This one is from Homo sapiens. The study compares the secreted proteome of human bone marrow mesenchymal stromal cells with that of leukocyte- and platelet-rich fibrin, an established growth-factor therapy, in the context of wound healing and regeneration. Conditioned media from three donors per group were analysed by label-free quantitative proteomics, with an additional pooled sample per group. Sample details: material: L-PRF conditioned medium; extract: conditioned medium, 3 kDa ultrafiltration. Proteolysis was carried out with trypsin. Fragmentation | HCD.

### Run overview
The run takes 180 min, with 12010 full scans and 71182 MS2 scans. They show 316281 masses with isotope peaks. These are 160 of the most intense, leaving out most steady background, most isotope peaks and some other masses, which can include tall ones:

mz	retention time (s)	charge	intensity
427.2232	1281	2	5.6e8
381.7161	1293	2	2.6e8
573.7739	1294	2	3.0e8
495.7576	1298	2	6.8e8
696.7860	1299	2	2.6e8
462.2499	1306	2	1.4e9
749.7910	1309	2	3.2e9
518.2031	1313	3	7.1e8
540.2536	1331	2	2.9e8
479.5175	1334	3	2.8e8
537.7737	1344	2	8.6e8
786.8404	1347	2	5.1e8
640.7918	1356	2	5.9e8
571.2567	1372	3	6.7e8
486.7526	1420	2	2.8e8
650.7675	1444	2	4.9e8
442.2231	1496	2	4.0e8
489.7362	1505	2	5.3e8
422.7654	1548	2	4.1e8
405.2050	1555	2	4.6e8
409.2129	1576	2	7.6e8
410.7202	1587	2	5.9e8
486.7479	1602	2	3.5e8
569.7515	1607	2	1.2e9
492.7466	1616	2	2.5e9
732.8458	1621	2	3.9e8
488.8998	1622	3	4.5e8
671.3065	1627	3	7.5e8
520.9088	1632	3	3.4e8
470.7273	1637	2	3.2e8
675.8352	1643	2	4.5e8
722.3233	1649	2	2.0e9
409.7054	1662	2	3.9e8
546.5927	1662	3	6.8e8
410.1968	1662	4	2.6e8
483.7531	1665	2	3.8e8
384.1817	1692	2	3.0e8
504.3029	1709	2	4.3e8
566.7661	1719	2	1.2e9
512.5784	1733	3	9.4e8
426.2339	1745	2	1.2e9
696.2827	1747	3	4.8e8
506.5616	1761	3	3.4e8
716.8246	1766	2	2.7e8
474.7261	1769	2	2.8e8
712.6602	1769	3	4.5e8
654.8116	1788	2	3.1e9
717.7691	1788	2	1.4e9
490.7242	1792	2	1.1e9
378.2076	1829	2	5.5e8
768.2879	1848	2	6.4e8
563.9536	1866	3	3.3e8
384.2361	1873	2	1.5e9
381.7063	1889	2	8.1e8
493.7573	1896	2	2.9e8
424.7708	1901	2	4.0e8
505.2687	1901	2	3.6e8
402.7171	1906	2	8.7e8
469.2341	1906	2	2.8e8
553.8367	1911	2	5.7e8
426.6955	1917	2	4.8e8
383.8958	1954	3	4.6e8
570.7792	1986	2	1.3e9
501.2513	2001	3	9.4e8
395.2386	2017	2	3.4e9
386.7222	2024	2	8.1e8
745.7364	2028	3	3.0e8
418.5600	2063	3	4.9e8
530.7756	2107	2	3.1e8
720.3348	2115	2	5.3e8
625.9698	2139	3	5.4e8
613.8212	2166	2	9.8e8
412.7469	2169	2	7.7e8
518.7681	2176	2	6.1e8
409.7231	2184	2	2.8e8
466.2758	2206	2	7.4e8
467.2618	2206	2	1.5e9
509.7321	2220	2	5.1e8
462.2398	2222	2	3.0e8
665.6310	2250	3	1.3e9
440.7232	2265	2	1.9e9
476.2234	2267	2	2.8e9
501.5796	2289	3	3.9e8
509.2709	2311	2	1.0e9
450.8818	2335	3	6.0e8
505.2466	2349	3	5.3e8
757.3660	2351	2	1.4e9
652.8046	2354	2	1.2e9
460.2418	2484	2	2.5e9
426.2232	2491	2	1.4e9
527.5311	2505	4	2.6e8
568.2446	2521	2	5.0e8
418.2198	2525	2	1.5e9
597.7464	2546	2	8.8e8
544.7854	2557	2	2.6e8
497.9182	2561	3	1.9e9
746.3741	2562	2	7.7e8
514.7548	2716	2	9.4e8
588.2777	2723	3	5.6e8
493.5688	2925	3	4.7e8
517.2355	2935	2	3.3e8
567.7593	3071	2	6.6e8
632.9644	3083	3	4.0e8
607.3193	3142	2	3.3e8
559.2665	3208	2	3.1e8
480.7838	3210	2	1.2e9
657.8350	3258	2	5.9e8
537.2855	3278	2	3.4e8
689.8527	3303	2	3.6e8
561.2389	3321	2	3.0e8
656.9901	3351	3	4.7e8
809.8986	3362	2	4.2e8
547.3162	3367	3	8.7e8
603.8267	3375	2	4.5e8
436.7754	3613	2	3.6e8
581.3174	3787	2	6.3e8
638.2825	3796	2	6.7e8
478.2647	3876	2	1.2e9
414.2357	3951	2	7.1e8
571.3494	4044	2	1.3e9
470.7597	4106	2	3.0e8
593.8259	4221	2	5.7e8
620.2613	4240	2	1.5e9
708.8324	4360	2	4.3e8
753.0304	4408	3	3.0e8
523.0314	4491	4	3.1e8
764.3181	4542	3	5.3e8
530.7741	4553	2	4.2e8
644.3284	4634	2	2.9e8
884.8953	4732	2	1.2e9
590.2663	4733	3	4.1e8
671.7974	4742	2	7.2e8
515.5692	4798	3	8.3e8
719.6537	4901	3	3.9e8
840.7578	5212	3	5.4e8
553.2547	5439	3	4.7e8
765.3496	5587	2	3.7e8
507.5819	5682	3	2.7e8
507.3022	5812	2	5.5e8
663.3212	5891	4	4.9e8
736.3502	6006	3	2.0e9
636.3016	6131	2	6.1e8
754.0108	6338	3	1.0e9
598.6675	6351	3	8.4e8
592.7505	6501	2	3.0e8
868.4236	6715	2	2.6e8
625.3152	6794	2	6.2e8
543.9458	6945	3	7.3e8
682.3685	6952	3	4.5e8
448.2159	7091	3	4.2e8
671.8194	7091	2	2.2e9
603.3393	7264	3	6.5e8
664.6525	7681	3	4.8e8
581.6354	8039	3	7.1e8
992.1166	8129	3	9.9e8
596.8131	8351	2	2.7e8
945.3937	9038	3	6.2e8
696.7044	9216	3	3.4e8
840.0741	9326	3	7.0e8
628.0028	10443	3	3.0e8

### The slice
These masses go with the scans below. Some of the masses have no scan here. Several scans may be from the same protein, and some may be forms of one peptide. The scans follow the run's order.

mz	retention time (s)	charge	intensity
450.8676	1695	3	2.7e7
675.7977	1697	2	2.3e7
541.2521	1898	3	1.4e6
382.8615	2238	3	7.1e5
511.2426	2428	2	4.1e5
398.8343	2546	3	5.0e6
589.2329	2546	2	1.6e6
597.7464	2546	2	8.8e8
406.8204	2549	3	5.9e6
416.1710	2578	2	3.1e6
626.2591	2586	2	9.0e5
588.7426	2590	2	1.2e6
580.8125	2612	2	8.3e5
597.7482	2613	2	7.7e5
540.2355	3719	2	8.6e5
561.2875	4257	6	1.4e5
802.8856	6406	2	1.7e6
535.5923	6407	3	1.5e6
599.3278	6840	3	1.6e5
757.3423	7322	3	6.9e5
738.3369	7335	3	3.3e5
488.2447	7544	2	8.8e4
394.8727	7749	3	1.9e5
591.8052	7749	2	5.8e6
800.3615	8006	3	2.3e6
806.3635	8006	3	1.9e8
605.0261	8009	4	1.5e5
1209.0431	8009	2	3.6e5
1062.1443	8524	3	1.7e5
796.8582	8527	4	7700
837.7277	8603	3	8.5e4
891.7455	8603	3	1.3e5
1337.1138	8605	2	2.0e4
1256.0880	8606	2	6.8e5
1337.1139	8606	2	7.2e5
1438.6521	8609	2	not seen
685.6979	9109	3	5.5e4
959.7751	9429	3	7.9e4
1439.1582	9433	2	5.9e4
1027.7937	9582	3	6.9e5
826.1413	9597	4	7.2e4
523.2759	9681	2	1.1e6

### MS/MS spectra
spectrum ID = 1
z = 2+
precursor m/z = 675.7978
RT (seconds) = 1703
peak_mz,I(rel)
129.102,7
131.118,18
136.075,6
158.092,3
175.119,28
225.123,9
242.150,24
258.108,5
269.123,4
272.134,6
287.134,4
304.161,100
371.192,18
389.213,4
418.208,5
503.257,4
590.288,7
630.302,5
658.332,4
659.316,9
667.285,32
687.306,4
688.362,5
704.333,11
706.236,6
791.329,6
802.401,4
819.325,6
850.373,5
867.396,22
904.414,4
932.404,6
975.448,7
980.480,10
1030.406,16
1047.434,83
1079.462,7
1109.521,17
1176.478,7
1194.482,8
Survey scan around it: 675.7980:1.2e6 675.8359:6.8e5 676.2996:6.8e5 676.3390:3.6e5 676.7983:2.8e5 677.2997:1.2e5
Candidate peptides:
  RDNC[+57.0215]C[+57.0215]ILDER (confidence 0.99)
Peak assignments:
- 304.16: y2
- 1047.43: b8
- 667.29: prec-NH3^2+
- 175.12: y1
- 1030.41: b8-NH3
- 1194.48: y9
- 1079.46: y8
- 1176.48: b9
- 819.33: b6
- 791.33: a6
- 272.13: b2
- 932.40: b7
- 706.24: b5
- 287.13: y2-NH3
- 904.41: a7
- 158.09: y1-NH3

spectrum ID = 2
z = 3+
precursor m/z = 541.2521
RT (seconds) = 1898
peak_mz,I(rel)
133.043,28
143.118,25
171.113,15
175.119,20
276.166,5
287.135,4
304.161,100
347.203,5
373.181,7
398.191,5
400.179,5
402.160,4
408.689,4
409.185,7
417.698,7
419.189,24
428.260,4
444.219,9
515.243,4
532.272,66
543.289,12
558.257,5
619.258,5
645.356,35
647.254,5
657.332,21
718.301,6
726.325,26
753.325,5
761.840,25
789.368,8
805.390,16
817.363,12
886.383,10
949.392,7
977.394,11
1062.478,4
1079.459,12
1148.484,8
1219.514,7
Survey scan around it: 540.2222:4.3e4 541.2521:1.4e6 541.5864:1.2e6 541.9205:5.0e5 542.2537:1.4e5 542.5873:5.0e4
Relative to scan 1, this peptide measures about 271.15 Da heavier. Recurring here: that scan's y1, y2 and y8. Shifted by that mass: scan 1's b2 to 543.29 (b5 here), b5 to 977.39 (b8 here).
Candidate peptides:
  VATRDNC[+57.0215]C[+57.0215]ILDER (confidence 0.99)
Peak assignments:
- 304.16: y2
- 532.27: y4
- 645.36: y5
- 133.04: imm. C(cam)
- 726.33: y11^2+
- 761.84: y12^2+
- 143.12: a2
- 419.19: y3
- 657.33: b6
- 175.12: y1
- 805.39: y6
- 171.11: b2
- 1079.46: y8
- 817.36: b7
- 543.29: b5
- 977.39: b8
- 444.22: int ATRD
- 789.37: a7
- 409.19: b7^2+
- 373.18: int TRD
- 949.39: a8
- 400.18: b7-H2O^2+
- 753.33: y12-NH3^2+
- 402.16: y3-NH3
- 287.14: y2-NH3
- 515.24: y4-NH3
- 428.26: b4

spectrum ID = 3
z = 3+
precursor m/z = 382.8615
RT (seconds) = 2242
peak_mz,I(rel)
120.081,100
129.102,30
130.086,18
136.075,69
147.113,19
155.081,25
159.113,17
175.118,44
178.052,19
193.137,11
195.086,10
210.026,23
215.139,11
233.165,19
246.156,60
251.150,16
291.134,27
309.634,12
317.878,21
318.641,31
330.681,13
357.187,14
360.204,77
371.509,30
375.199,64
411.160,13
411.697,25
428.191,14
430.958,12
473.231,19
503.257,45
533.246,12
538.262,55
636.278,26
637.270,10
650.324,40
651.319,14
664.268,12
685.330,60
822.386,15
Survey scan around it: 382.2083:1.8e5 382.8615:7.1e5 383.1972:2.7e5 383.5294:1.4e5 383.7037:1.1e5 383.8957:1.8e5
Candidate peptides:
  NPLHFYEAR (confidence 0.99)
Peak assignments:
- 120.08: imm. F
- 136.08: imm. Y
- 375.20: y3
- 685.33: y5
- 246.16: y2
- 538.26: y4
- 175.12: y1
- 411.70: y6^2+
- 251.15: int LH
- 822.39: y6
- 357.19: y3-H2O

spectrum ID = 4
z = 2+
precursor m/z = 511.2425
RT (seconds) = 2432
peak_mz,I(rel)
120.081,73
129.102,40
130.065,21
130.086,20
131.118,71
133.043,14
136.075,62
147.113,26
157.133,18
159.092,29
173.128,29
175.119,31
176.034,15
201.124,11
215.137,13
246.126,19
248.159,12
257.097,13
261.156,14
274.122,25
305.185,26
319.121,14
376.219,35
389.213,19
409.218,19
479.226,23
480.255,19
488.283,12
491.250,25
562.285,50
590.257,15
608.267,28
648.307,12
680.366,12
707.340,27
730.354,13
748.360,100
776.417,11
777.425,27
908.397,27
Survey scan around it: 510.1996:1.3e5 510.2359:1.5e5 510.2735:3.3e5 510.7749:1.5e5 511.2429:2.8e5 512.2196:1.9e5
Candidate peptides:
  LC[+57.0215]WADAGTK (confidence 0.99)
Peak assignments:
- 748.36: y7
- 562.29: y6
- 129.10: y1-H2O
- 376.22: y4
- 159.09: imm. W
- 908.40: y8
- 147.11: y1
- 305.19: y3
- 274.12: b2
- 491.25: y5
- 130.09: y1-NH3
- 246.13: y5^2+
- 133.04: imm. C(cam)
- 730.35: y7-H2O
- 248.16: y2

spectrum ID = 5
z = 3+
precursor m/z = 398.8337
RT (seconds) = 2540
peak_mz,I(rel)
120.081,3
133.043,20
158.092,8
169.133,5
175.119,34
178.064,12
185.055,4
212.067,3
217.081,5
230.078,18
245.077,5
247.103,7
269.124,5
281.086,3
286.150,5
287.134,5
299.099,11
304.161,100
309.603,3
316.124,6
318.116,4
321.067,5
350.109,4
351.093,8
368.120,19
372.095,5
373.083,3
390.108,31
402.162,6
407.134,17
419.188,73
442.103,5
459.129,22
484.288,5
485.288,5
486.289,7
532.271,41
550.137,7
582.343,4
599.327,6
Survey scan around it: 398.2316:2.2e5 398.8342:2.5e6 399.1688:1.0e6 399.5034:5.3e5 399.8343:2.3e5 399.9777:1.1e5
Compared with scan 1, this peptide measures about 156.10 Da lighter. Recurring here: that scan's y1 and y2. Moved by the same mass: scan 1's b5 to 550.14 (b4 here).
Candidate peptides:
  DNC[+57.0215]C[+57.0215]ILDER (confidence 0.99)
Peak assignments:
- 304.16: y2
- 419.19: y3
- 532.27: y4
- 175.12: y1
- 390.11: b3
- 133.04: imm. C(cam)
- 230.08: b2
- 158.09: y1-NH3
- 550.14: b4
- 402.16: y3-NH3
- 245.08: int DE
- 286.15: y2-H2O
- 287.13: y2-NH3
- 321.07: int C[+57.0215]C[+57.0215]
- 217.08: int DE-CO
- 372.10: b3-H2O
- 373.08: b3-NH3
- 212.07: b2-H2O

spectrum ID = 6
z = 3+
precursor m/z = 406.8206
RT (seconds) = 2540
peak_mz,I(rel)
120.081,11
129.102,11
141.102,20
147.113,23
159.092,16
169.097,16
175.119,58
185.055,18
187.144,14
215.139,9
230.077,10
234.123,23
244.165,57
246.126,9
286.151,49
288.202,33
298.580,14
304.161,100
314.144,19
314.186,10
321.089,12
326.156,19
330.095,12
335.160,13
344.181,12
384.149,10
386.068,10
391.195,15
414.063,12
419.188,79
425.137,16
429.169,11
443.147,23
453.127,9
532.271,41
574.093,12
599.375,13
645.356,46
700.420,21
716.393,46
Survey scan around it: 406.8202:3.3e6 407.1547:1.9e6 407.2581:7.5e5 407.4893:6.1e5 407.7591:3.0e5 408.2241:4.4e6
Relative to scan 5, this peptide measures about 23.96 Da heavier. The peaks in common include scan 5's y1, y2, y3 and y4. Moved by the same mass: that scan's b3 to 414.06, b4 to 574.09.
Candidate peptides:
  DNC[+57.0215]C[+57.0215]ILDER + an aluminium ion in place of three protons (+23.958 Da) (site open) (confidence 0.90)
Peak assignments:
- 304.16: y2
- 419.19: y3
- 175.12: y1
- 286.15: y2-H2O
- 645.36: y5
- 532.27: y4
- 414.06: b3
- 574.09: b4
- 386.07: a3

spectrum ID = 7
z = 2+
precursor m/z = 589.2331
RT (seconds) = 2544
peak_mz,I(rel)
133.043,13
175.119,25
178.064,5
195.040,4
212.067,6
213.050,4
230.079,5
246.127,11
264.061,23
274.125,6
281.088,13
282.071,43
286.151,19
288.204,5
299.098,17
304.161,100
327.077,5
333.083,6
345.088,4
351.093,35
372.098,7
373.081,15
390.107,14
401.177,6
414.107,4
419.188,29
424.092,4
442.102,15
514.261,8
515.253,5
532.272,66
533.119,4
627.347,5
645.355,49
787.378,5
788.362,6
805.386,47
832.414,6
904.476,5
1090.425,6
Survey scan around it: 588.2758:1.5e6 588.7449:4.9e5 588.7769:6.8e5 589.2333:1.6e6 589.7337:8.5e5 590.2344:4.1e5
Against scan 5, this peptide measures about 17.03 Da lighter. Recurring here: scan 5's y1, y2, y3 and y4. Moved by the same mass: that scan's b2 to 213.05, b3 to 373.08.
Candidate peptides:
  DN[-17.0265]C[+57.0215]C[+57.0215]ILDER (confidence 0.75)
  something else (confidence 0.25)
Peak assignments:
- 304.16: y2
- 532.27: y4
- 645.36: y5
- 805.39: y6
- 419.19: y3
- 175.12: y1
- 286.15: y2-H2O
- 373.08: b3
- 133.04: imm. C(cam)
- 514.26: y4-H2O
- 401.18: y3-H2O
- 788.36: y6-NH3
- 627.35: y5-H2O
- 787.38: y6-H2O
- 195.04: b2-H2O
- 345.09: a3
- 213.05: b2

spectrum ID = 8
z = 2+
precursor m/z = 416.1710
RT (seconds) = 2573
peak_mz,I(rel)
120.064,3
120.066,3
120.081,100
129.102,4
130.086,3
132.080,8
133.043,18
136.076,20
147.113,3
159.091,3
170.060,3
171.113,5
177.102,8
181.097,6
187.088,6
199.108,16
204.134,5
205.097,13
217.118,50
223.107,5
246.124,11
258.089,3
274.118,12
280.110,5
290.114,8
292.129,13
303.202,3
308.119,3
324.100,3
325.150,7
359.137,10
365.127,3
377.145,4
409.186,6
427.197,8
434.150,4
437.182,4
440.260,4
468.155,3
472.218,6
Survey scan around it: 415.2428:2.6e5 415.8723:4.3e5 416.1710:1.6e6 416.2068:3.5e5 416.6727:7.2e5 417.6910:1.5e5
Candidate peptides:
  FGSYC[+57.0215]PT (confidence 0.95)
Peak assignments:
- 120.08: imm. F
- 217.12: y2
- 136.08: imm. Y
- 133.04: imm. C(cam)
- 199.11: y2-H2O
- 205.10: b2
- 292.13: b3
- 274.12: b3-H2O
- 359.14: y3-H2O
- 177.10: a2
- 187.09: b2-H2O
- 377.15: y3
- 437.18: b4-H2O
- 324.10: int YC[+57.0215]
- 258.09: int C[+57.0215]P
- 468.16: int GSYC[+57.0215]
- 120.07: y1

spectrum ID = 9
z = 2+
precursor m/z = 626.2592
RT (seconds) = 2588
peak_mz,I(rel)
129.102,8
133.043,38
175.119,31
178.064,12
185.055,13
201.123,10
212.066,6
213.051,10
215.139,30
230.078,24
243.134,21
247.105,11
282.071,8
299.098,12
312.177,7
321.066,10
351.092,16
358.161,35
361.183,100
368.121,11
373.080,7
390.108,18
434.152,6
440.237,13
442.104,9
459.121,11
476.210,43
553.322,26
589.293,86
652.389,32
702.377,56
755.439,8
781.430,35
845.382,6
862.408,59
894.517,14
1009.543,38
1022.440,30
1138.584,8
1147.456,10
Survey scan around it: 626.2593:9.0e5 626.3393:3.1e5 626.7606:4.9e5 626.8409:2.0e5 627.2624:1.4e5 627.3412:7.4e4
Against scan 5, this peptide measures about 57.02 Da heavier. Recurring here: that scan's b2, b3 and y1. Shifted by that mass: that scan's y2 to 361.18, y3 to 476.21, y4 to 589.29.
Candidate peptides:
  DNC[+57.0215]C[+57.0215]ILDE[+57.0215]R (confidence 0.75)
  something else (confidence 0.25)
Peak assignments:
- 361.18: y2
- 589.29: y4
- 862.41: y6
- 702.38: y5
- 476.21: y3
- 133.04: imm. C(cam)
- 175.12: y1
- 1022.44: y7
- 230.08: b2
- 390.11: b3
- 321.07: int C[+57.0215]C[+57.0215]
- 213.05: b2-NH3
- 373.08: b3-NH3
- 212.07: b2-H2O
- 845.38: y6-NH3
- 434.15: int C[+57.0215]C[+57.0215]I

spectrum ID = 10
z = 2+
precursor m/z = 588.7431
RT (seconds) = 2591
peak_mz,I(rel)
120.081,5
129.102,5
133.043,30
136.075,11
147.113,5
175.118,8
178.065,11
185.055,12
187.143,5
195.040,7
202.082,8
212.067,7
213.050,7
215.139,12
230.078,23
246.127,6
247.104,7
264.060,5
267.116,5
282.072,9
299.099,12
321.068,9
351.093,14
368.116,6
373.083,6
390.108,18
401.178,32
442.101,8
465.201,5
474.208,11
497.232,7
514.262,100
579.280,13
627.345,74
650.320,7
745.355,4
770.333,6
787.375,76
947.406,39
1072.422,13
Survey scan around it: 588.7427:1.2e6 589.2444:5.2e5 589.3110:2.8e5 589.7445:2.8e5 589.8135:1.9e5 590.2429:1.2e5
Relative to scan 5, the neutral mass is about 18.01 Da lighter. Shared peaks include scan 5's b2, b3 and y1. Shifted by that mass: scan 5's y3 to 401.18, y4 to 514.26.
Candidate peptides:
  DNC[+57.0215]C[+57.0215]ILD[-18.0106]ER (confidence 0.55)
  DNC[+57.0215]C[+57.0215]ILDE[-18.0106]R (confidence 0.30)
Peak assignments (top candidate):
- 514.26: y4
- 787.38: y6
- 627.35: y5
- 947.41: y7
- 401.18: y3
- 133.04: imm. C(cam)
- 230.08: b2
- 390.11: b3
- 474.21: y7^2+
- 321.07: int C[+57.0215]C[+57.0215]
- 202.08: a2
- 175.12: y1
- 212.07: b2-H2O
- 213.05: b2-NH3
- 497.23: y4-NH3
- 373.08: b3-NH3
- 465.20: y7-H2O^2+

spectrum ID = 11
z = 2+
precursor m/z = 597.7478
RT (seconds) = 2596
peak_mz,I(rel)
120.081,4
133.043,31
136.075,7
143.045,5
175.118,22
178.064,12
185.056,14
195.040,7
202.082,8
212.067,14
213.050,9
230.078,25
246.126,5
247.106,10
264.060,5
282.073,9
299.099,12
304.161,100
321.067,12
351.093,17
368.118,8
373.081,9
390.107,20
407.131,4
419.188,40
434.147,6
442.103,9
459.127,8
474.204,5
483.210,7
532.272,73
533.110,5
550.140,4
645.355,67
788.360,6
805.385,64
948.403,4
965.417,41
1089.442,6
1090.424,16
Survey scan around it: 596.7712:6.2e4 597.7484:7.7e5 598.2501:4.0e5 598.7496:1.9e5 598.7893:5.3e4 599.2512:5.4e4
Same neutral mass as scan 5, at another charge. The peaks in common include that scan's b2, b3, b4, y1, y2, y3 and y4.
Candidate peptides:
  DNC[+57.0215]C[+57.0215]ILDER (confidence 0.99)
Peak assignments:
- 304.16: y2
- 532.27: y4
- 645.36: y5
- 805.39: y6
- 965.42: y7
- 419.19: y3
- 133.04: imm. C(cam)
- 230.08: b2
- 175.12: y1
- 390.11: b3
- 212.07: b2-H2O
- 321.07: int C[+57.0215]C[+57.0215]
- 373.08: b3-NH3
- 213.05: b2-NH3
- 202.08: a2
- 483.21: y7^2+
- 788.36: y6-NH3
- 474.20: y7-H2O^2+
- 533.11: b4-NH3
- 550.14: b4

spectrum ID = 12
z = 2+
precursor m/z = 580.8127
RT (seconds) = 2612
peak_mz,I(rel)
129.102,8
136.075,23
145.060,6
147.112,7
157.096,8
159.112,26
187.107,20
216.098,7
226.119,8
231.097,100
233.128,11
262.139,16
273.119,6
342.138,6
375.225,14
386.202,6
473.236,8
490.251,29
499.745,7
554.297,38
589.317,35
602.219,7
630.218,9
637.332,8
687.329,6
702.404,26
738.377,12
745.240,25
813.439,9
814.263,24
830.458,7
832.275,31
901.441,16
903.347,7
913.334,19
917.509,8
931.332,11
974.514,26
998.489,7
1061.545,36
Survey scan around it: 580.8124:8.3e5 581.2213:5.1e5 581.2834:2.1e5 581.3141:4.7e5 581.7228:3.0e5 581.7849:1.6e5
Candidate peptides:
  VSGSQIVDIDK (confidence 0.99)
Peak assignments:
- 554.30: b6-H2O
- 1061.55: y10
- 589.32: y5
- 490.25: y4
- 974.51: y9
- 159.11: a2
- 702.40: y6
- 187.11: b2
- 262.14: y2
- 375.23: y3
- 813.44: y7-NH3
- 226.12: b3-H2O
- 129.10: y1-H2O
- 147.11: y1
- 830.46: y7
- 216.10: int SQ
- 145.06: int SG
- 273.12: int GSQ
- 386.20: int GSQI

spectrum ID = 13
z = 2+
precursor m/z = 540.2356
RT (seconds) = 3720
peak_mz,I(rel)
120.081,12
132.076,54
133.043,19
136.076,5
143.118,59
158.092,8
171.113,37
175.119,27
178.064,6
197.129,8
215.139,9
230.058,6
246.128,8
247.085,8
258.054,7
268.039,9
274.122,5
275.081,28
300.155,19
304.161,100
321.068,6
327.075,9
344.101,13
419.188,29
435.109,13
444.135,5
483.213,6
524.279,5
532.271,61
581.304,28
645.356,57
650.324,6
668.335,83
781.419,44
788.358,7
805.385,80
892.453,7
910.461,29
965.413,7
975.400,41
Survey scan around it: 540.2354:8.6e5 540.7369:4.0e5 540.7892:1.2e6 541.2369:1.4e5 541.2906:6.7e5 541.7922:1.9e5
Compared with scan 5, this peptide measures about 115.02 Da lighter. Recurring here: that scan's y1, y2, y3 and y4. Shifted by that mass: scan 5's b3 to 275.08 (b2 here), b4 to 435.11 (b3 here).
Candidate peptides:
  NC[+57.0215]C[+57.0215]ILDER (confidence 0.99)
Peak assignments:
- 304.16: y2
- 805.39: y6
- 532.27: y4
- 645.36: y5
- 419.19: y3
- 275.08: b2
- 175.12: y1
- 133.04: imm. C(cam)
- 435.11: b3
- 246.13: int C[+57.0215]I-CO
- 247.09: a2
- 158.09: y1-NH3
- 965.41: y7
- 788.36: y6-NH3
- 258.05: b2-NH3
- 321.07: int C[+57.0215]C[+57.0215]
- 483.21: y7^2+
- 274.12: int C[+57.0215]I

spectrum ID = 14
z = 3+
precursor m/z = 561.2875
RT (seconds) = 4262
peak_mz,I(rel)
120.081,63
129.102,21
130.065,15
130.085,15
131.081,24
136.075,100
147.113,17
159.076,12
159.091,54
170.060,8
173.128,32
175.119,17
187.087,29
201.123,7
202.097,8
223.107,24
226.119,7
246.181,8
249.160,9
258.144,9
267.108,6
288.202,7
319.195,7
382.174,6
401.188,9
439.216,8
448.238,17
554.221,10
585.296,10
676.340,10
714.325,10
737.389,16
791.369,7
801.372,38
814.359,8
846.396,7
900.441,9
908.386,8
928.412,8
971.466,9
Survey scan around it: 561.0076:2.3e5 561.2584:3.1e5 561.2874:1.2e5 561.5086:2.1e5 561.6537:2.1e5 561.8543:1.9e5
Candidate peptides:
  TVPQSSLTMGQLYEK (confidence 0.85)
  something else (confidence 0.15)
Peak assignments:
- 136.08: imm. Y
- 173.13: a2
- 129.10: y1-H2O
- 147.11: y1
- 737.39: y6
- 130.09: y1-NH3
- 585.30: y10^2+
- 258.14: y2-H2O
- 439.22: y3
- 201.12: b2

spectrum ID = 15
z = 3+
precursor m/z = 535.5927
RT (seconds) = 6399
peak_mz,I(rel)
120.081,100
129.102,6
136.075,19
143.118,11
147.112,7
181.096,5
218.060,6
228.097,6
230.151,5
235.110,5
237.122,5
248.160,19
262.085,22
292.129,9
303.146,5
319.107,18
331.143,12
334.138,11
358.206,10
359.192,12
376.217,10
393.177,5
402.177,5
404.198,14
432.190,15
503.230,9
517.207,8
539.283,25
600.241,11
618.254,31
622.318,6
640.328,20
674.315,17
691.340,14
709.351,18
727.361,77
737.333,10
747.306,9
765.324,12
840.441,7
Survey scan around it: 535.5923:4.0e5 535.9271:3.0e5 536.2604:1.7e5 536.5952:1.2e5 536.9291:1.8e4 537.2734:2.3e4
Candidate peptides:
  TC[+57.0215]GIADFLSTYQTK (confidence 0.99)
Peak assignments:
- 120.08: imm. F
- 727.36: y6
- 618.25: b6
- 539.28: y4
- 262.09: b2
- 640.33: y5
- 136.08: imm. Y
- 248.16: y2
- 319.11: b3
- 709.35: y6-H2O
- 432.19: b4
- 404.20: a4
- 765.32: b7
- 359.19: y3-NH3
- 331.14: int C[+57.0215]GI
- 334.14: int ADF
- 600.24: b6-H2O
- 376.22: y3
- 358.21: y3-H2O
- 737.33: a7
- 747.31: b7-H2O
- 292.13: int YQ
- 503.23: b5
- 840.44: y7
- 147.11: y1
- 218.06: int C[+57.0215]G
- 129.10: y1-H2O
- 622.32: y5-H2O
- 393.18: int TYQ
- 230.15: y2-H2O
- 402.18: int C[+57.0215]GIA

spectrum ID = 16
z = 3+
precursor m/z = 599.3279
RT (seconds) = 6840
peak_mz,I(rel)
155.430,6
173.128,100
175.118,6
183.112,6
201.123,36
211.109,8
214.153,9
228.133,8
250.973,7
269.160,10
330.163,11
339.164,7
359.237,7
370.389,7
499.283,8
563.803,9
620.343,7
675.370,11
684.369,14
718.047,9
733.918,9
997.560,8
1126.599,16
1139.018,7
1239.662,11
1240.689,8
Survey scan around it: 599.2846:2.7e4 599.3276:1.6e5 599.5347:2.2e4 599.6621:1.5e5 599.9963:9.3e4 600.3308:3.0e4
Candidate peptides:
  SLEVQLEQLRPFSHL (confidence 0.99)
Peak assignments:
- 173.13: a2
- 201.12: b2
- 1126.60: y9
- 684.37: y11^2+
- 1239.66: y10
- 675.37: y11-H2O^2+
- 330.16: b3
- 269.16: y2
- 733.92: y12^2+
- 563.80: y9^2+
- 499.28: y8^2+
- 228.13: int VQ
- 997.56: y8
- 620.34: y10^2+
- 183.11: b2-H2O

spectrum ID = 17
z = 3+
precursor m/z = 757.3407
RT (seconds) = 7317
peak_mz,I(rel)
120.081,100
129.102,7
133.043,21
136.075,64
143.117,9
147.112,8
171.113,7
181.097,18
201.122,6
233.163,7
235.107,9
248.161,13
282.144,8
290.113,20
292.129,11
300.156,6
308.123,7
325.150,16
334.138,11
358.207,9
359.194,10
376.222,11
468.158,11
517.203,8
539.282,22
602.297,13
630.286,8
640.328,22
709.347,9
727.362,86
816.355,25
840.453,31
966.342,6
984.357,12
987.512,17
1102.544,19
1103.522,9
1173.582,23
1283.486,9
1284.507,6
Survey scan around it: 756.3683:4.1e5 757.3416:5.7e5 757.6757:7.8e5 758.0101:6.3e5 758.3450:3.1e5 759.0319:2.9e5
Against scan 15, the neutral mass is about 665.24 Da heavier. Recurring here: scan 15's y1, y2, y3, y4, y5, y6 and y7. Shifted by that mass: scan 15's b3 to 984.36 (b9 here), b6 to 1283.49 (b12 here).
Candidate peptides:
  GSYC[+57.0215]PTTC[+57.0215]GIADFLSTYQTK (confidence 0.99)
Peak assignments:
- 120.08: imm. F
- 727.36: y6
- 136.08: imm. Y
- 840.45: y7
- 1173.58: y10
- 539.28: y4
- 640.33: y5
- 133.04: imm. C(cam)
- 290.11: b3-H2O
- 1102.54: y9
- 987.51: y8
- 248.16: y2
- 984.36: b9
- 376.22: y3
- 334.14: int ADF
- 468.16: b4
- 292.13: int YQ
- 359.19: y3-NH3
- 358.21: y3-H2O
- 709.35: y6-H2O
- 143.12: int GI-CO
- 1283.49: b12
- 147.11: y1
- 282.14: int PTT-H2O
- 129.10: y1-H2O
- 308.12: b3
- 171.11: int GI
- 966.34: b9-H2O
- 300.16: int PTT
- 201.12: int LS

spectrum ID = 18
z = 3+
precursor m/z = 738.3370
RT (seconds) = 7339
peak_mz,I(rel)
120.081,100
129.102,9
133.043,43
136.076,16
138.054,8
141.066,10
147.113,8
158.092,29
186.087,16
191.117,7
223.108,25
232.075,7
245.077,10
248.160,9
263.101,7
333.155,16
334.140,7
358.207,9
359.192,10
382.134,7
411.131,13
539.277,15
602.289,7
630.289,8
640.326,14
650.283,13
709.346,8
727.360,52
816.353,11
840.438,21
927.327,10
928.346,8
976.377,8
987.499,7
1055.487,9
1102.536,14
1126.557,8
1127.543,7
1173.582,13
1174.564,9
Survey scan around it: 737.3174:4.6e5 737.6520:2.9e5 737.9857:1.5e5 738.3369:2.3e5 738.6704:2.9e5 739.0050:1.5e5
Against scan 17, the neutral mass is about 57.01 Da lighter. Recurring here: scan 17's y2, y4, y5, y6, y7, y8, y9 and y10. Shifted by that mass: that scan's b9 to 927.33 (b8 here).
Candidate peptides:
  SYC[+57.0215]PTTC[+57.0215]GIADFLSTYQTK (confidence 0.99)
Peak assignments:
- 120.08: imm. F
- 727.36: y6
- 133.04: imm. C(cam)
- 223.11: a2
- 840.44: y7
- 136.08: imm. Y
- 539.28: y4
- 1102.54: y9
- 640.33: y5
- 1173.58: y10
- 411.13: b3
- 359.19: y3-NH3
- 927.33: b8
- 129.10: y1-H2O
- 358.21: y3-H2O
- 248.16: y2
- 147.11: y1
- 709.35: y6-H2O
- 630.29: int PTTC[+57.0215]GI
- 987.50: y8
- 263.10: int DF
- 334.14: int ADF

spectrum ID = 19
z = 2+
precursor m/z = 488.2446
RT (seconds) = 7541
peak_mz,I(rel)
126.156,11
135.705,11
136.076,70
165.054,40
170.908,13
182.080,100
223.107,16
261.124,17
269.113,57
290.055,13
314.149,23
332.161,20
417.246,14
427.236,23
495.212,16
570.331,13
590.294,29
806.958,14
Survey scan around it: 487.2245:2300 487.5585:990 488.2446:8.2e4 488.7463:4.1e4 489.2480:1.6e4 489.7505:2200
Candidate peptides:
  YPFSIVSY (confidence 0.70)
  something else (confidence 0.30)
Peak assignments:
- 182.08: y1
- 136.08: imm. Y
- 269.11: y2
- 590.29: b5-H2O
- 314.15: int PFS-H2O
- 332.16: int PFS
- 261.12: b2

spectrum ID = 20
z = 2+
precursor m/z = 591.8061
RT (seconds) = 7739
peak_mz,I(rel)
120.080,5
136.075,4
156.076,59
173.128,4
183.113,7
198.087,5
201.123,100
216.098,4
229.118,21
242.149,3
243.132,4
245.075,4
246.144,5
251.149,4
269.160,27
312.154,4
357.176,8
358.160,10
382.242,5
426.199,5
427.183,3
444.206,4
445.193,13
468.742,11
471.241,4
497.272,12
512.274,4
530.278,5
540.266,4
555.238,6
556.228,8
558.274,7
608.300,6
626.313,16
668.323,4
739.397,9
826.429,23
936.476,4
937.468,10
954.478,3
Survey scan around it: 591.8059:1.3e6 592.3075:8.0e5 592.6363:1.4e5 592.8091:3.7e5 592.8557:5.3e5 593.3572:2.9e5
Candidate peptides:
  DLQSLEDILH (confidence 0.99)
Peak assignments:
- 201.12: a2
- 156.08: y1
- 269.16: y2
- 826.43: y7
- 229.12: b2
- 626.31: y5
- 445.19: int SLED
- 497.27: y4
- 468.74: y8-H2O^2+
- 937.47: y8-NH3
- 358.16: int LED
- 739.40: y6
- 357.18: b3
- 608.30: y5-H2O
- 382.24: y3
- 426.20: b4-H2O
- 198.09: int QS-H2O
- 245.08: int ED
- 668.32: b6-H2O
- 251.15: y2-H2O
- 540.27: b5-NH3
- 936.48: y8-H2O
- 471.24: int LEDI
- 216.10: int QS
- 243.13: int LE
- 444.21: b4
- 242.15: int LQ
- 427.18: b4-NH3
- 954.48: y8

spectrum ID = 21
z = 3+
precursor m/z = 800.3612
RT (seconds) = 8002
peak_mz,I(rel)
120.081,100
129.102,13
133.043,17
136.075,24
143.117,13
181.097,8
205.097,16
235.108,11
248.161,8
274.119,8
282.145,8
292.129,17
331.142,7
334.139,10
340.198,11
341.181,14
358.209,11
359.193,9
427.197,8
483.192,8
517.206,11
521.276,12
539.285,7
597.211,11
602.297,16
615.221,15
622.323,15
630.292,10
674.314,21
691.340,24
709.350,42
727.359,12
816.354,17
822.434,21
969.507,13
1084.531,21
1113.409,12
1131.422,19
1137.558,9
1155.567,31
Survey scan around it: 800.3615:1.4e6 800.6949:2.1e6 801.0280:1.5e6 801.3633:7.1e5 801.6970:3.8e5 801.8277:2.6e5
Candidate peptides: none found

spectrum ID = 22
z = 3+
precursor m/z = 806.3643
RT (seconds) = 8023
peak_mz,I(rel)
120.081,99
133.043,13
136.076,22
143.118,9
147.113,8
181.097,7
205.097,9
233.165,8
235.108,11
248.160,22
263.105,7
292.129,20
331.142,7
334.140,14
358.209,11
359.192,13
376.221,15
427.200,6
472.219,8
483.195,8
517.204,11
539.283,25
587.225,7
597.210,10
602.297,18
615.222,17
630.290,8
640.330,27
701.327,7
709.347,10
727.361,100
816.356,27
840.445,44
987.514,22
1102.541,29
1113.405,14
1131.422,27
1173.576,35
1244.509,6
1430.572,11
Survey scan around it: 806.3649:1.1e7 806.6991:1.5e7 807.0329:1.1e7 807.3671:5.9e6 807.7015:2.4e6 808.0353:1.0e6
Compared with scan 17, this peptide measures about 147.07 Da heavier. Shared peaks include scan 17's y3, y4, y5, y6, y7, y8, y9 and y10. Shifted by that mass: that scan's b4 to 615.22 (b5 here), b9 to 1131.42 (b10 here), b12 to 1430.57 (b13 here).
Candidate peptides:
  FGSYC[+57.0215]PTTC[+57.0215]GIADFLSTYQTK (confidence 0.99)
Peak assignments:
- 727.36: y6
- 120.08: imm. F
- 840.45: y7
- 1173.58: y10
- 1102.54: y9
- 1131.42: b10
- 640.33: y5
- 539.28: y4
- 248.16: y2
- 136.08: imm. Y
- 987.51: y8
- 292.13: b3
- 615.22: b5
- 376.22: y3
- 1113.41: b10-H2O
- 334.14: int ADF
- 133.04: imm. C(cam)
- 359.19: y3-NH3
- 1430.57: b13
- 517.20: int PTTC[+57.0215]G
- 358.21: y3-H2O
- 709.35: y6-H2O
- 597.21: b5-H2O
- 205.10: b2
- 630.29: int PTTC[+57.0215]GI
- 147.11: y1
- 331.14: int C[+57.0215]GI
- 587.23: a5
- 1244.51: b11

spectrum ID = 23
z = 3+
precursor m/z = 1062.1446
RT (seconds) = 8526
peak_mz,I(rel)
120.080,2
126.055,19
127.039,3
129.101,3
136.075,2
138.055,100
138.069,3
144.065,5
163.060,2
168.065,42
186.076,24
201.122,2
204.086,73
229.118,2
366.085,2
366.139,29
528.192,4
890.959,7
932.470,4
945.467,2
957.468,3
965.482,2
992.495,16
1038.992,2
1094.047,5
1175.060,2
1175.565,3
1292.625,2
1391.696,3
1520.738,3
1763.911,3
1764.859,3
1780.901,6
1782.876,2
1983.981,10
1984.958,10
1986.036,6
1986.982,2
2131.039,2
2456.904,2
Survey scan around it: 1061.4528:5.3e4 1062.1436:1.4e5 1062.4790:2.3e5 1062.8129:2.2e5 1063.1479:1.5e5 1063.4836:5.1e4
Candidate peptides:
  DLQSLEDILHQVENK, glycosylated (about 1404 Da of glycan, composition uncertain) (confidence 0.90)
Peak assignments:
- 138.06: HexNAc fragment oxonium
- 204.09: HexNAc oxonium
- 168.07: HexNAc-2H2O oxonium
- 366.14: HexHexNAc oxonium
- 186.08: HexNAc-H2O oxonium
- 992.50: Y1^2+
- 1983.98: Y1
- 890.96: Y0^2+
- 1780.90: Y0
- 1094.05: Y2^2+
- 144.07: HexNAc fragment oxonium
- 528.19: Hex2HexNAc oxonium
- 1175.57: Y3^2+ isotope
- 1391.70: b12
- 129.10: y1-H2O
- 1520.74: b13
- 1175.06: Y3^2+
- 1292.63: b11
- 229.12: b2
- 201.12: a2

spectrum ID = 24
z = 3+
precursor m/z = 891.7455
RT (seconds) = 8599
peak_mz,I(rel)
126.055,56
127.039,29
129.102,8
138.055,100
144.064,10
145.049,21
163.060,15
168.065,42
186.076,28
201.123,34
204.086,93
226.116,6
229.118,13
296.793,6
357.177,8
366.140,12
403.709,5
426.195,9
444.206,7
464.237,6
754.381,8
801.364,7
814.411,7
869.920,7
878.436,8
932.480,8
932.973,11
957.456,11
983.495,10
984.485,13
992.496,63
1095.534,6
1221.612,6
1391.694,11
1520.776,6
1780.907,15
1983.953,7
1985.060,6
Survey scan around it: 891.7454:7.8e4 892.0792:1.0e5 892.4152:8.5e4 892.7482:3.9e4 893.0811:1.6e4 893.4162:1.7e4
Candidate peptides:
  DLQSLEDILHQVEN[+892.3172]K (confidence 0.90)
Peak assignments:
- 138.06: HexNAc fragment oxonium
- 204.09: HexNAc oxonium
- 992.50: Y1^2+
- 168.07: HexNAc-2H2O oxonium
- 201.12: a2
- 186.08: HexNAc-H2O oxonium
- 1780.91: Y0
- 229.12: b2
- 366.14: HexHexNAc oxonium
- 1391.69: b12
- 144.06: HexNAc fragment oxonium
- 426.20: b4-H2O
- 357.18: b3
- 754.38: y6
- 129.10: y1-H2O
- 444.21: b4
- 801.36: b7
- 1983.95: Y1
- 1520.78: b13

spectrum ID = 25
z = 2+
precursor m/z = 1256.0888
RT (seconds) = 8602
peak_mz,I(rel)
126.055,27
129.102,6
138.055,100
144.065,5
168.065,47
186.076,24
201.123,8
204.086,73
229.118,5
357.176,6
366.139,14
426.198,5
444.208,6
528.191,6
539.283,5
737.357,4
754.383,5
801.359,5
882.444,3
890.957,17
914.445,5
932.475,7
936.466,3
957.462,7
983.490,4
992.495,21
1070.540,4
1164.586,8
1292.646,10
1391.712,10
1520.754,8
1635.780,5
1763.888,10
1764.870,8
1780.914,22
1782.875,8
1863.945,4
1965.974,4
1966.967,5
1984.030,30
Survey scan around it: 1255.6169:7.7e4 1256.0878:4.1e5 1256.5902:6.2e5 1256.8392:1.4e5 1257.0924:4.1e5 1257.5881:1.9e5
Candidate peptides:
  DLQSLEDILHQVEN[+730.2644]K (confidence 0.90)
Peak assignments:
- 138.06: HexNAc fragment oxonium
- 204.09: HexNAc oxonium
- 168.07: HexNAc-2H2O oxonium
- 186.08: HexNAc-H2O oxonium
- 1780.91: Y0
- 992.50: Y1^2+
- 890.96: Y0^2+
- 366.14: HexHexNAc oxonium
- 1391.71: b12
- 1292.65: b11
- 1520.75: b13
- 1164.59: b10
- 201.12: a2
- 357.18: b3
- 528.19: Hex2HexNAc oxonium
- 129.10: y1-H2O
- 444.21: b4
- 426.20: b4-H2O
- 144.07: HexNAc fragment oxonium
- 754.38: y6
- 801.36: b7
- 539.28: b5-H2O
- 914.45: b8
- 229.12: b2
- 737.36: y6-NH3

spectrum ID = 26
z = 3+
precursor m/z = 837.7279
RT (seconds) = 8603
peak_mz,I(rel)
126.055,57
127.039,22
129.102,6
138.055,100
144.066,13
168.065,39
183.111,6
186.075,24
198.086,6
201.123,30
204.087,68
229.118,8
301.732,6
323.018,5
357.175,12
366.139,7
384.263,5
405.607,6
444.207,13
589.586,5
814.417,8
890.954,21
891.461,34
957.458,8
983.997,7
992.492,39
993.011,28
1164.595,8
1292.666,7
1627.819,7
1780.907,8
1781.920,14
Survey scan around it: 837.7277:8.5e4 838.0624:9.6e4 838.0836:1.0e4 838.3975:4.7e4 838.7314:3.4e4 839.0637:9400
Candidate peptides:
  DLQSLEDILHQVEN[+730.2644]K (confidence 0.90)
Peak assignments:
- 138.06: HexNAc fragment oxonium
- 204.09: HexNAc oxonium
- 168.07: HexNAc-2H2O oxonium
- 992.49: Y1^2+
- 891.46: Y0^2+ isotope
- 201.12: a2
- 186.08: HexNAc-H2O oxonium
- 890.95: Y0^2+
- 1781.92: Y0 isotope
- 444.21: b4
- 144.07: HexNAc fragment oxonium
- 357.18: b3
- 1164.60: b10
- 1780.91: Y0
- 229.12: b2
- 1292.67: b11
- 366.14: HexHexNAc oxonium
- 129.10: y1-H2O

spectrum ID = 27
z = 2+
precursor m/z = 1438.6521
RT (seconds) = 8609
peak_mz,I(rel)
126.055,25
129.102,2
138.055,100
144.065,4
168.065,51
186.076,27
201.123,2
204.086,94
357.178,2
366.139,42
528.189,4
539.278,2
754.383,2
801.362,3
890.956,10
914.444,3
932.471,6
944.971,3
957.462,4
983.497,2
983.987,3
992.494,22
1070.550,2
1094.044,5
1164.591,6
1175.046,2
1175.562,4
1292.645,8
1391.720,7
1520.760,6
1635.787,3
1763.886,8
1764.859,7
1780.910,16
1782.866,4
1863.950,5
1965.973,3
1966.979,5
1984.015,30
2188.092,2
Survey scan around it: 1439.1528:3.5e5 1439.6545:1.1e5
Candidate peptides:
  DLQSLEDILHQVEN[+1095.3966]K (confidence 0.90)
Peak assignments:
- 138.06: HexNAc fragment oxonium
- 204.09: HexNAc oxonium
- 168.07: HexNAc-2H2O oxonium
- 366.14: HexHexNAc oxonium
- 186.08: HexNAc-H2O oxonium
- 992.49: Y1^2+
- 1780.91: Y0
- 890.96: Y0^2+
- 1292.65: b11
- 1391.72: b12
- 1520.76: b13
- 1164.59: b10
- 1094.04: Y2^2+
- 144.07: HexNAc fragment oxonium
- 528.19: Hex2HexNAc oxonium
- 801.36: b7
- 914.44: b8
- 539.28: b5-H2O
- 201.12: a2
- 357.18: b3
- 129.10: y1-H2O
- 754.38: y6

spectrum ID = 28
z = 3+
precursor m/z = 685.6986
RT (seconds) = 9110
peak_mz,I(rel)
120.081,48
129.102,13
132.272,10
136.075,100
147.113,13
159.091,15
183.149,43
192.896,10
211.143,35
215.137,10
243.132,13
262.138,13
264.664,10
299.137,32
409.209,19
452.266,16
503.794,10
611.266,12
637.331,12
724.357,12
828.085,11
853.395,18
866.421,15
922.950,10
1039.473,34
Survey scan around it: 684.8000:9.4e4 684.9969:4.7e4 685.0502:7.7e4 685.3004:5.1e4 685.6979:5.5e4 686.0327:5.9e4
Candidate peptides:
  LPILELSHIWELSDFDK (confidence 0.99)
Peak assignments:
- 120.08: imm. F
- 183.15: a2
- 211.14: b2
- 1039.47: y8
- 409.21: y3
- 853.40: y7
- 452.27: b8^2+
- 159.09: imm. W
- 866.42: y14^2+
- 262.14: y2
- 147.11: y1
- 129.10: y1-H2O
- 243.13: int LE
- 724.36: y6
- 611.27: y5
- 215.14: int LE-CO

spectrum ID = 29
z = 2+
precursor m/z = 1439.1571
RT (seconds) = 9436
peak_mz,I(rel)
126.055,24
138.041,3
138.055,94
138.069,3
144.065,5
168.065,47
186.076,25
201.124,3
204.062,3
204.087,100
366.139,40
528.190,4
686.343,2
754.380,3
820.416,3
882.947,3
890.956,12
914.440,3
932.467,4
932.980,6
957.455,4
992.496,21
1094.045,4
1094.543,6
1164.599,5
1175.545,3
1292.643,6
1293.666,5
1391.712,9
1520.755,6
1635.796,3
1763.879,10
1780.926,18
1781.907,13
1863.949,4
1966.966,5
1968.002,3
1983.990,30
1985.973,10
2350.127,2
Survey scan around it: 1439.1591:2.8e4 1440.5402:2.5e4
Candidate peptides:
  DLQSLEDILHQVEN[+1095.3966]K via the M+1 peak (confidence 0.90)
Peak assignments:
- 204.09: HexNAc oxonium
- 138.06: HexNAc fragment oxonium
- 168.07: HexNAc-2H2O oxonium
- 366.14: HexHexNAc oxonium
- 1983.99: Y1
- 186.08: HexNAc-H2O oxonium
- 992.50: Y1^2+
- 1780.93: Y0
- 890.96: Y0^2+
- 1391.71: b12
- 1520.76: b13
- 1094.54: Y2^2+ isotope
- 1292.64: b11
- 144.07: HexNAc fragment oxonium
- 1164.60: b10
- 528.19: Hex2HexNAc oxonium
- 1094.05: Y2^2+
- 754.38: y6
- 201.12: a2
- 914.44: b8
- 686.34: b6

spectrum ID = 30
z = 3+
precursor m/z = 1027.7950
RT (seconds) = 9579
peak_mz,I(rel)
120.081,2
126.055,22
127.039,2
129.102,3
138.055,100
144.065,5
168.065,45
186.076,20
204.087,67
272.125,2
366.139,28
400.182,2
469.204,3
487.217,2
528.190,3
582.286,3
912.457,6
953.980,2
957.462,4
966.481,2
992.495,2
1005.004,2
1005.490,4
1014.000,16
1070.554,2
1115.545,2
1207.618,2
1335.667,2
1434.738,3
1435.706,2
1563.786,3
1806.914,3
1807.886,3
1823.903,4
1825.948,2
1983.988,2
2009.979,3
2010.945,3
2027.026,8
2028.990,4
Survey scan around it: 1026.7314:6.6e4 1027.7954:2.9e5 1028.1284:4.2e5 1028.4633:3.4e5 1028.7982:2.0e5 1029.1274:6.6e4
Candidate peptides: not identified

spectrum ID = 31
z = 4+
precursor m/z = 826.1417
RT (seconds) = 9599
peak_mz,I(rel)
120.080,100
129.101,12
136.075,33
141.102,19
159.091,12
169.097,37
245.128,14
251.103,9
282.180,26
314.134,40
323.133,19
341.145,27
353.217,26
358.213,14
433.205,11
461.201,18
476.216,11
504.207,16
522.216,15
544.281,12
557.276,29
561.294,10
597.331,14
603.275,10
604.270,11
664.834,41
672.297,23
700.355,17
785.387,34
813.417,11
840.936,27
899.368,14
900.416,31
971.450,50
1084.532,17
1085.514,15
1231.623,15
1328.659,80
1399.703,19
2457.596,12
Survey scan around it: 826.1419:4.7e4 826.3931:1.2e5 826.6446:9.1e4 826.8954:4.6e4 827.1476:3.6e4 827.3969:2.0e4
Candidate peptides:
  ETQYVDYDFPTDFPAIAPFLADIDTSHGR (confidence 0.90)
Peak assignments:
- 120.08: imm. F
- 1328.66: y12
- 971.45: y9
- 664.83: y12^2+
- 314.13: int PTD
- 169.10: int PA
- 785.39: y7
- 136.08: imm. Y
- 900.42: y8
- 557.28: y5
- 341.15: b3-H2O
- 840.94: y16^2+
- 353.22: int PAIA
- 282.18: int PAI
- 672.30: y6
- 141.10: int PA-CO
- 1399.70: y13
- 461.20: int DFPT
- 700.36: y13^2+
- 1084.53: y10
- 504.21: b4-H2O
- 522.22: b4
- 1231.62: y11
- 245.13: int FP
- 358.21: int PFL
- 899.37: b7
- 604.27: b5-NH3
- 603.28: b5-H2O

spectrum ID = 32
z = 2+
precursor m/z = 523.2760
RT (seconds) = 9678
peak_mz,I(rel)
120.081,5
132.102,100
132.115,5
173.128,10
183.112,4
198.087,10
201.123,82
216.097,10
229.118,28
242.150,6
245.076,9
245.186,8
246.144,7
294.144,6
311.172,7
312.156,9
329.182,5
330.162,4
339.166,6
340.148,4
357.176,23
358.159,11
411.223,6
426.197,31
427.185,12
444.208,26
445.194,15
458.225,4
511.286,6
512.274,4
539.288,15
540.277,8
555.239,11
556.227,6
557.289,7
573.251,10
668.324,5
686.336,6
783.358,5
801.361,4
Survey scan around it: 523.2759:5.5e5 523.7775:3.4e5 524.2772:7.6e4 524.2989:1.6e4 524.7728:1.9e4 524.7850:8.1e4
Relative to scan 20, this peptide measures about 137.06 Da lighter. The peaks in common include scan 20's b2, b3 and b4. Moved by the same mass: scan 20's y2 to 132.10 (y1 here), y3 to 245.19 (y2 here).
Candidate peptides:
  DLQSLEDIL (confidence 0.99)
Peak assignments:
- 132.10: y1
- 201.12: a2
- 426.20: b4-H2O
- 229.12: b2
- 444.21: b4
- 357.18: b3
- 445.19: int SLED
- 427.19: b4-NH3
- 358.16: int LED
- 198.09: int QS-H2O
- 216.10: int QS
- 245.08: int ED
- 245.19: y2
- 557.29: b5
- 686.34: b6
- 242.15: int LQ
- 339.17: b3-H2O
- 668.32: b6-H2O
- 329.18: a3
- 783.36: b7-H2O
- 340.15: b3-NH3
- 458.23: int QSLE
- 801.36: b7

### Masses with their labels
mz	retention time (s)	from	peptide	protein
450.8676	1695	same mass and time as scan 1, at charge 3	RDNC[+57.0215]C[+57.0215]ILDER	FGG
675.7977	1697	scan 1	RDNC[+57.0215]C[+57.0215]ILDER	FGG
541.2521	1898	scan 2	VATRDNC[+57.0215]C[+57.0215]ILDER	FGG
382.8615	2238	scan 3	NPLHFYEAR	NID2
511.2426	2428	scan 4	LC[+57.0215]WADAGTK	NID2
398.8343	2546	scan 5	DNC[+57.0215]C[+57.0215]ILDER	FGG
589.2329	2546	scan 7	DN[-17.0265]C[+57.0215]C[+57.0215]ILDER (uncertain)	FGG, if the peptide is right
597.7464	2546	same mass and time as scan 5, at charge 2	DNC[+57.0215]C[+57.0215]ILDER	FGG
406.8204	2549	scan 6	DNC[+57.0215]C[+57.0215]ILDER plus an aluminium ion in place of three protons (+23.958 Da), site not determined	FGG
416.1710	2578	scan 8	FGSYC[+57.0215]PT	FGG
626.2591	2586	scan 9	DNC[+57.0215]C[+57.0215]ILDE[+57.0215]R (uncertain)	FGG, if the peptide is right
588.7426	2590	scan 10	DNC[+57.0215]C[+57.0215]ILD[-18.0106]ER (site uncertain)	FGG
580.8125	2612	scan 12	VSGSQIVDIDK	GABARAPL2
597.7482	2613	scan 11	DNC[+57.0215]C[+57.0215]ILDER	FGG
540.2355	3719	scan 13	NC[+57.0215]C[+57.0215]ILDER	FGG
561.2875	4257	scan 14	TVPQSSLTMGQLYEK	GABARAPL2
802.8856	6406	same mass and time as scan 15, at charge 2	TC[+57.0215]GIADFLSTYQTK	FGG
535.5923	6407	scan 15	TC[+57.0215]GIADFLSTYQTK	FGG
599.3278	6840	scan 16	SLEVQLEQLRPFSHL	REPS1
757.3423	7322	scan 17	GSYC[+57.0215]PTTC[+57.0215]GIADFLSTYQTK	FGG
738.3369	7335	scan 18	SYC[+57.0215]PTTC[+57.0215]GIADFLSTYQTK	FGG
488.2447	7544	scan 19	YPFSIVSY (uncertain)	NID2, if the peptide is right
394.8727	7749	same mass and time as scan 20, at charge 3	DLQSLEDILH	FGG
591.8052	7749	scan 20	DLQSLEDILH	FGG
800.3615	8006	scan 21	unassigned	-
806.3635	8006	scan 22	FGSYC[+57.0215]PTTC[+57.0215]GIADFLSTYQTK	FGG
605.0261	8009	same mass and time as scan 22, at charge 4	FGSYC[+57.0215]PTTC[+57.0215]GIADFLSTYQTK	FGG
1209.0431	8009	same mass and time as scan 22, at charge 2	FGSYC[+57.0215]PTTC[+57.0215]GIADFLSTYQTK	FGG
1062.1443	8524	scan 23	DLQSLEDILHQVENK, glycosylated (about 1404 Da of glycan, composition uncertain)	FGG
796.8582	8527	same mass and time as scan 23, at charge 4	DLQSLEDILHQVENK with an N-glycan of about 1404 Da, composition not settled	FGG
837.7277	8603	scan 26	DLQSLEDILHQVEN[+730.2644]K	FGG
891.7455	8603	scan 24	DLQSLEDILHQVEN[+892.3172]K	FGG
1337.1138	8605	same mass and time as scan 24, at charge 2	DLQSLEDILHQVEN[+892.3172]K	FGG
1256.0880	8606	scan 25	DLQSLEDILHQVEN[+730.2644]K	FGG
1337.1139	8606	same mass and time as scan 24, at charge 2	DLQSLEDILHQVEN[+892.3172]K	FGG
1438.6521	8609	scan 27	DLQSLEDILHQVEN[+1095.3966]K	FGG
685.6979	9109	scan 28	LPILELSHIWELSDFDK	REPS1
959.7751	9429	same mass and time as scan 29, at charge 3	DLQSLEDILHQVEN[+1095.3966]K via the M+1 peak	FGG
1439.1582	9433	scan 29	DLQSLEDILHQVEN[+1095.3966]K via the M+1 peak	FGG
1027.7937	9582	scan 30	unassigned	-
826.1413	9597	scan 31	ETQYVDYDFPTDFPAIAPFLADIDTSHGR	NID2
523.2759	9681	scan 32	DLQSLEDIL	FGG

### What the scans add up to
- Scans 1, 2, 5, 6, 8, 10, 11, 13, 15, 17, 18, 20, 22, 23, 24, 25, 26, 27, 29 and 32: 12 peptides of Fibrinogen gamma chain (FGG, P02679). These scans cover residues 28-61 and 65-79 of its 453 residues. Scans 7 and 9 may belong here too.
- Scans 3, 4 and 31: 3 peptides of Nidogen-2 (NID2, Q14112). These scans cover residues 63-71, 91-119 and 1288-1296 of its 1375 residues. Scan 19 may belong here too.
- Scans 12 and 14: 2 peptides of Gamma-aminobutyric acid receptor-associated protein-like 2 (GABARAPL2, P60520). These scans cover residues 36-46 and 83-97 of its 117 residues.
- Scans 16 and 28: 2 peptides of RalBP1-associated Eps domain-containing protein 1 (REPS1, Q96D71). These scans cover residues 318-334 and 782-796 of its 796 residues.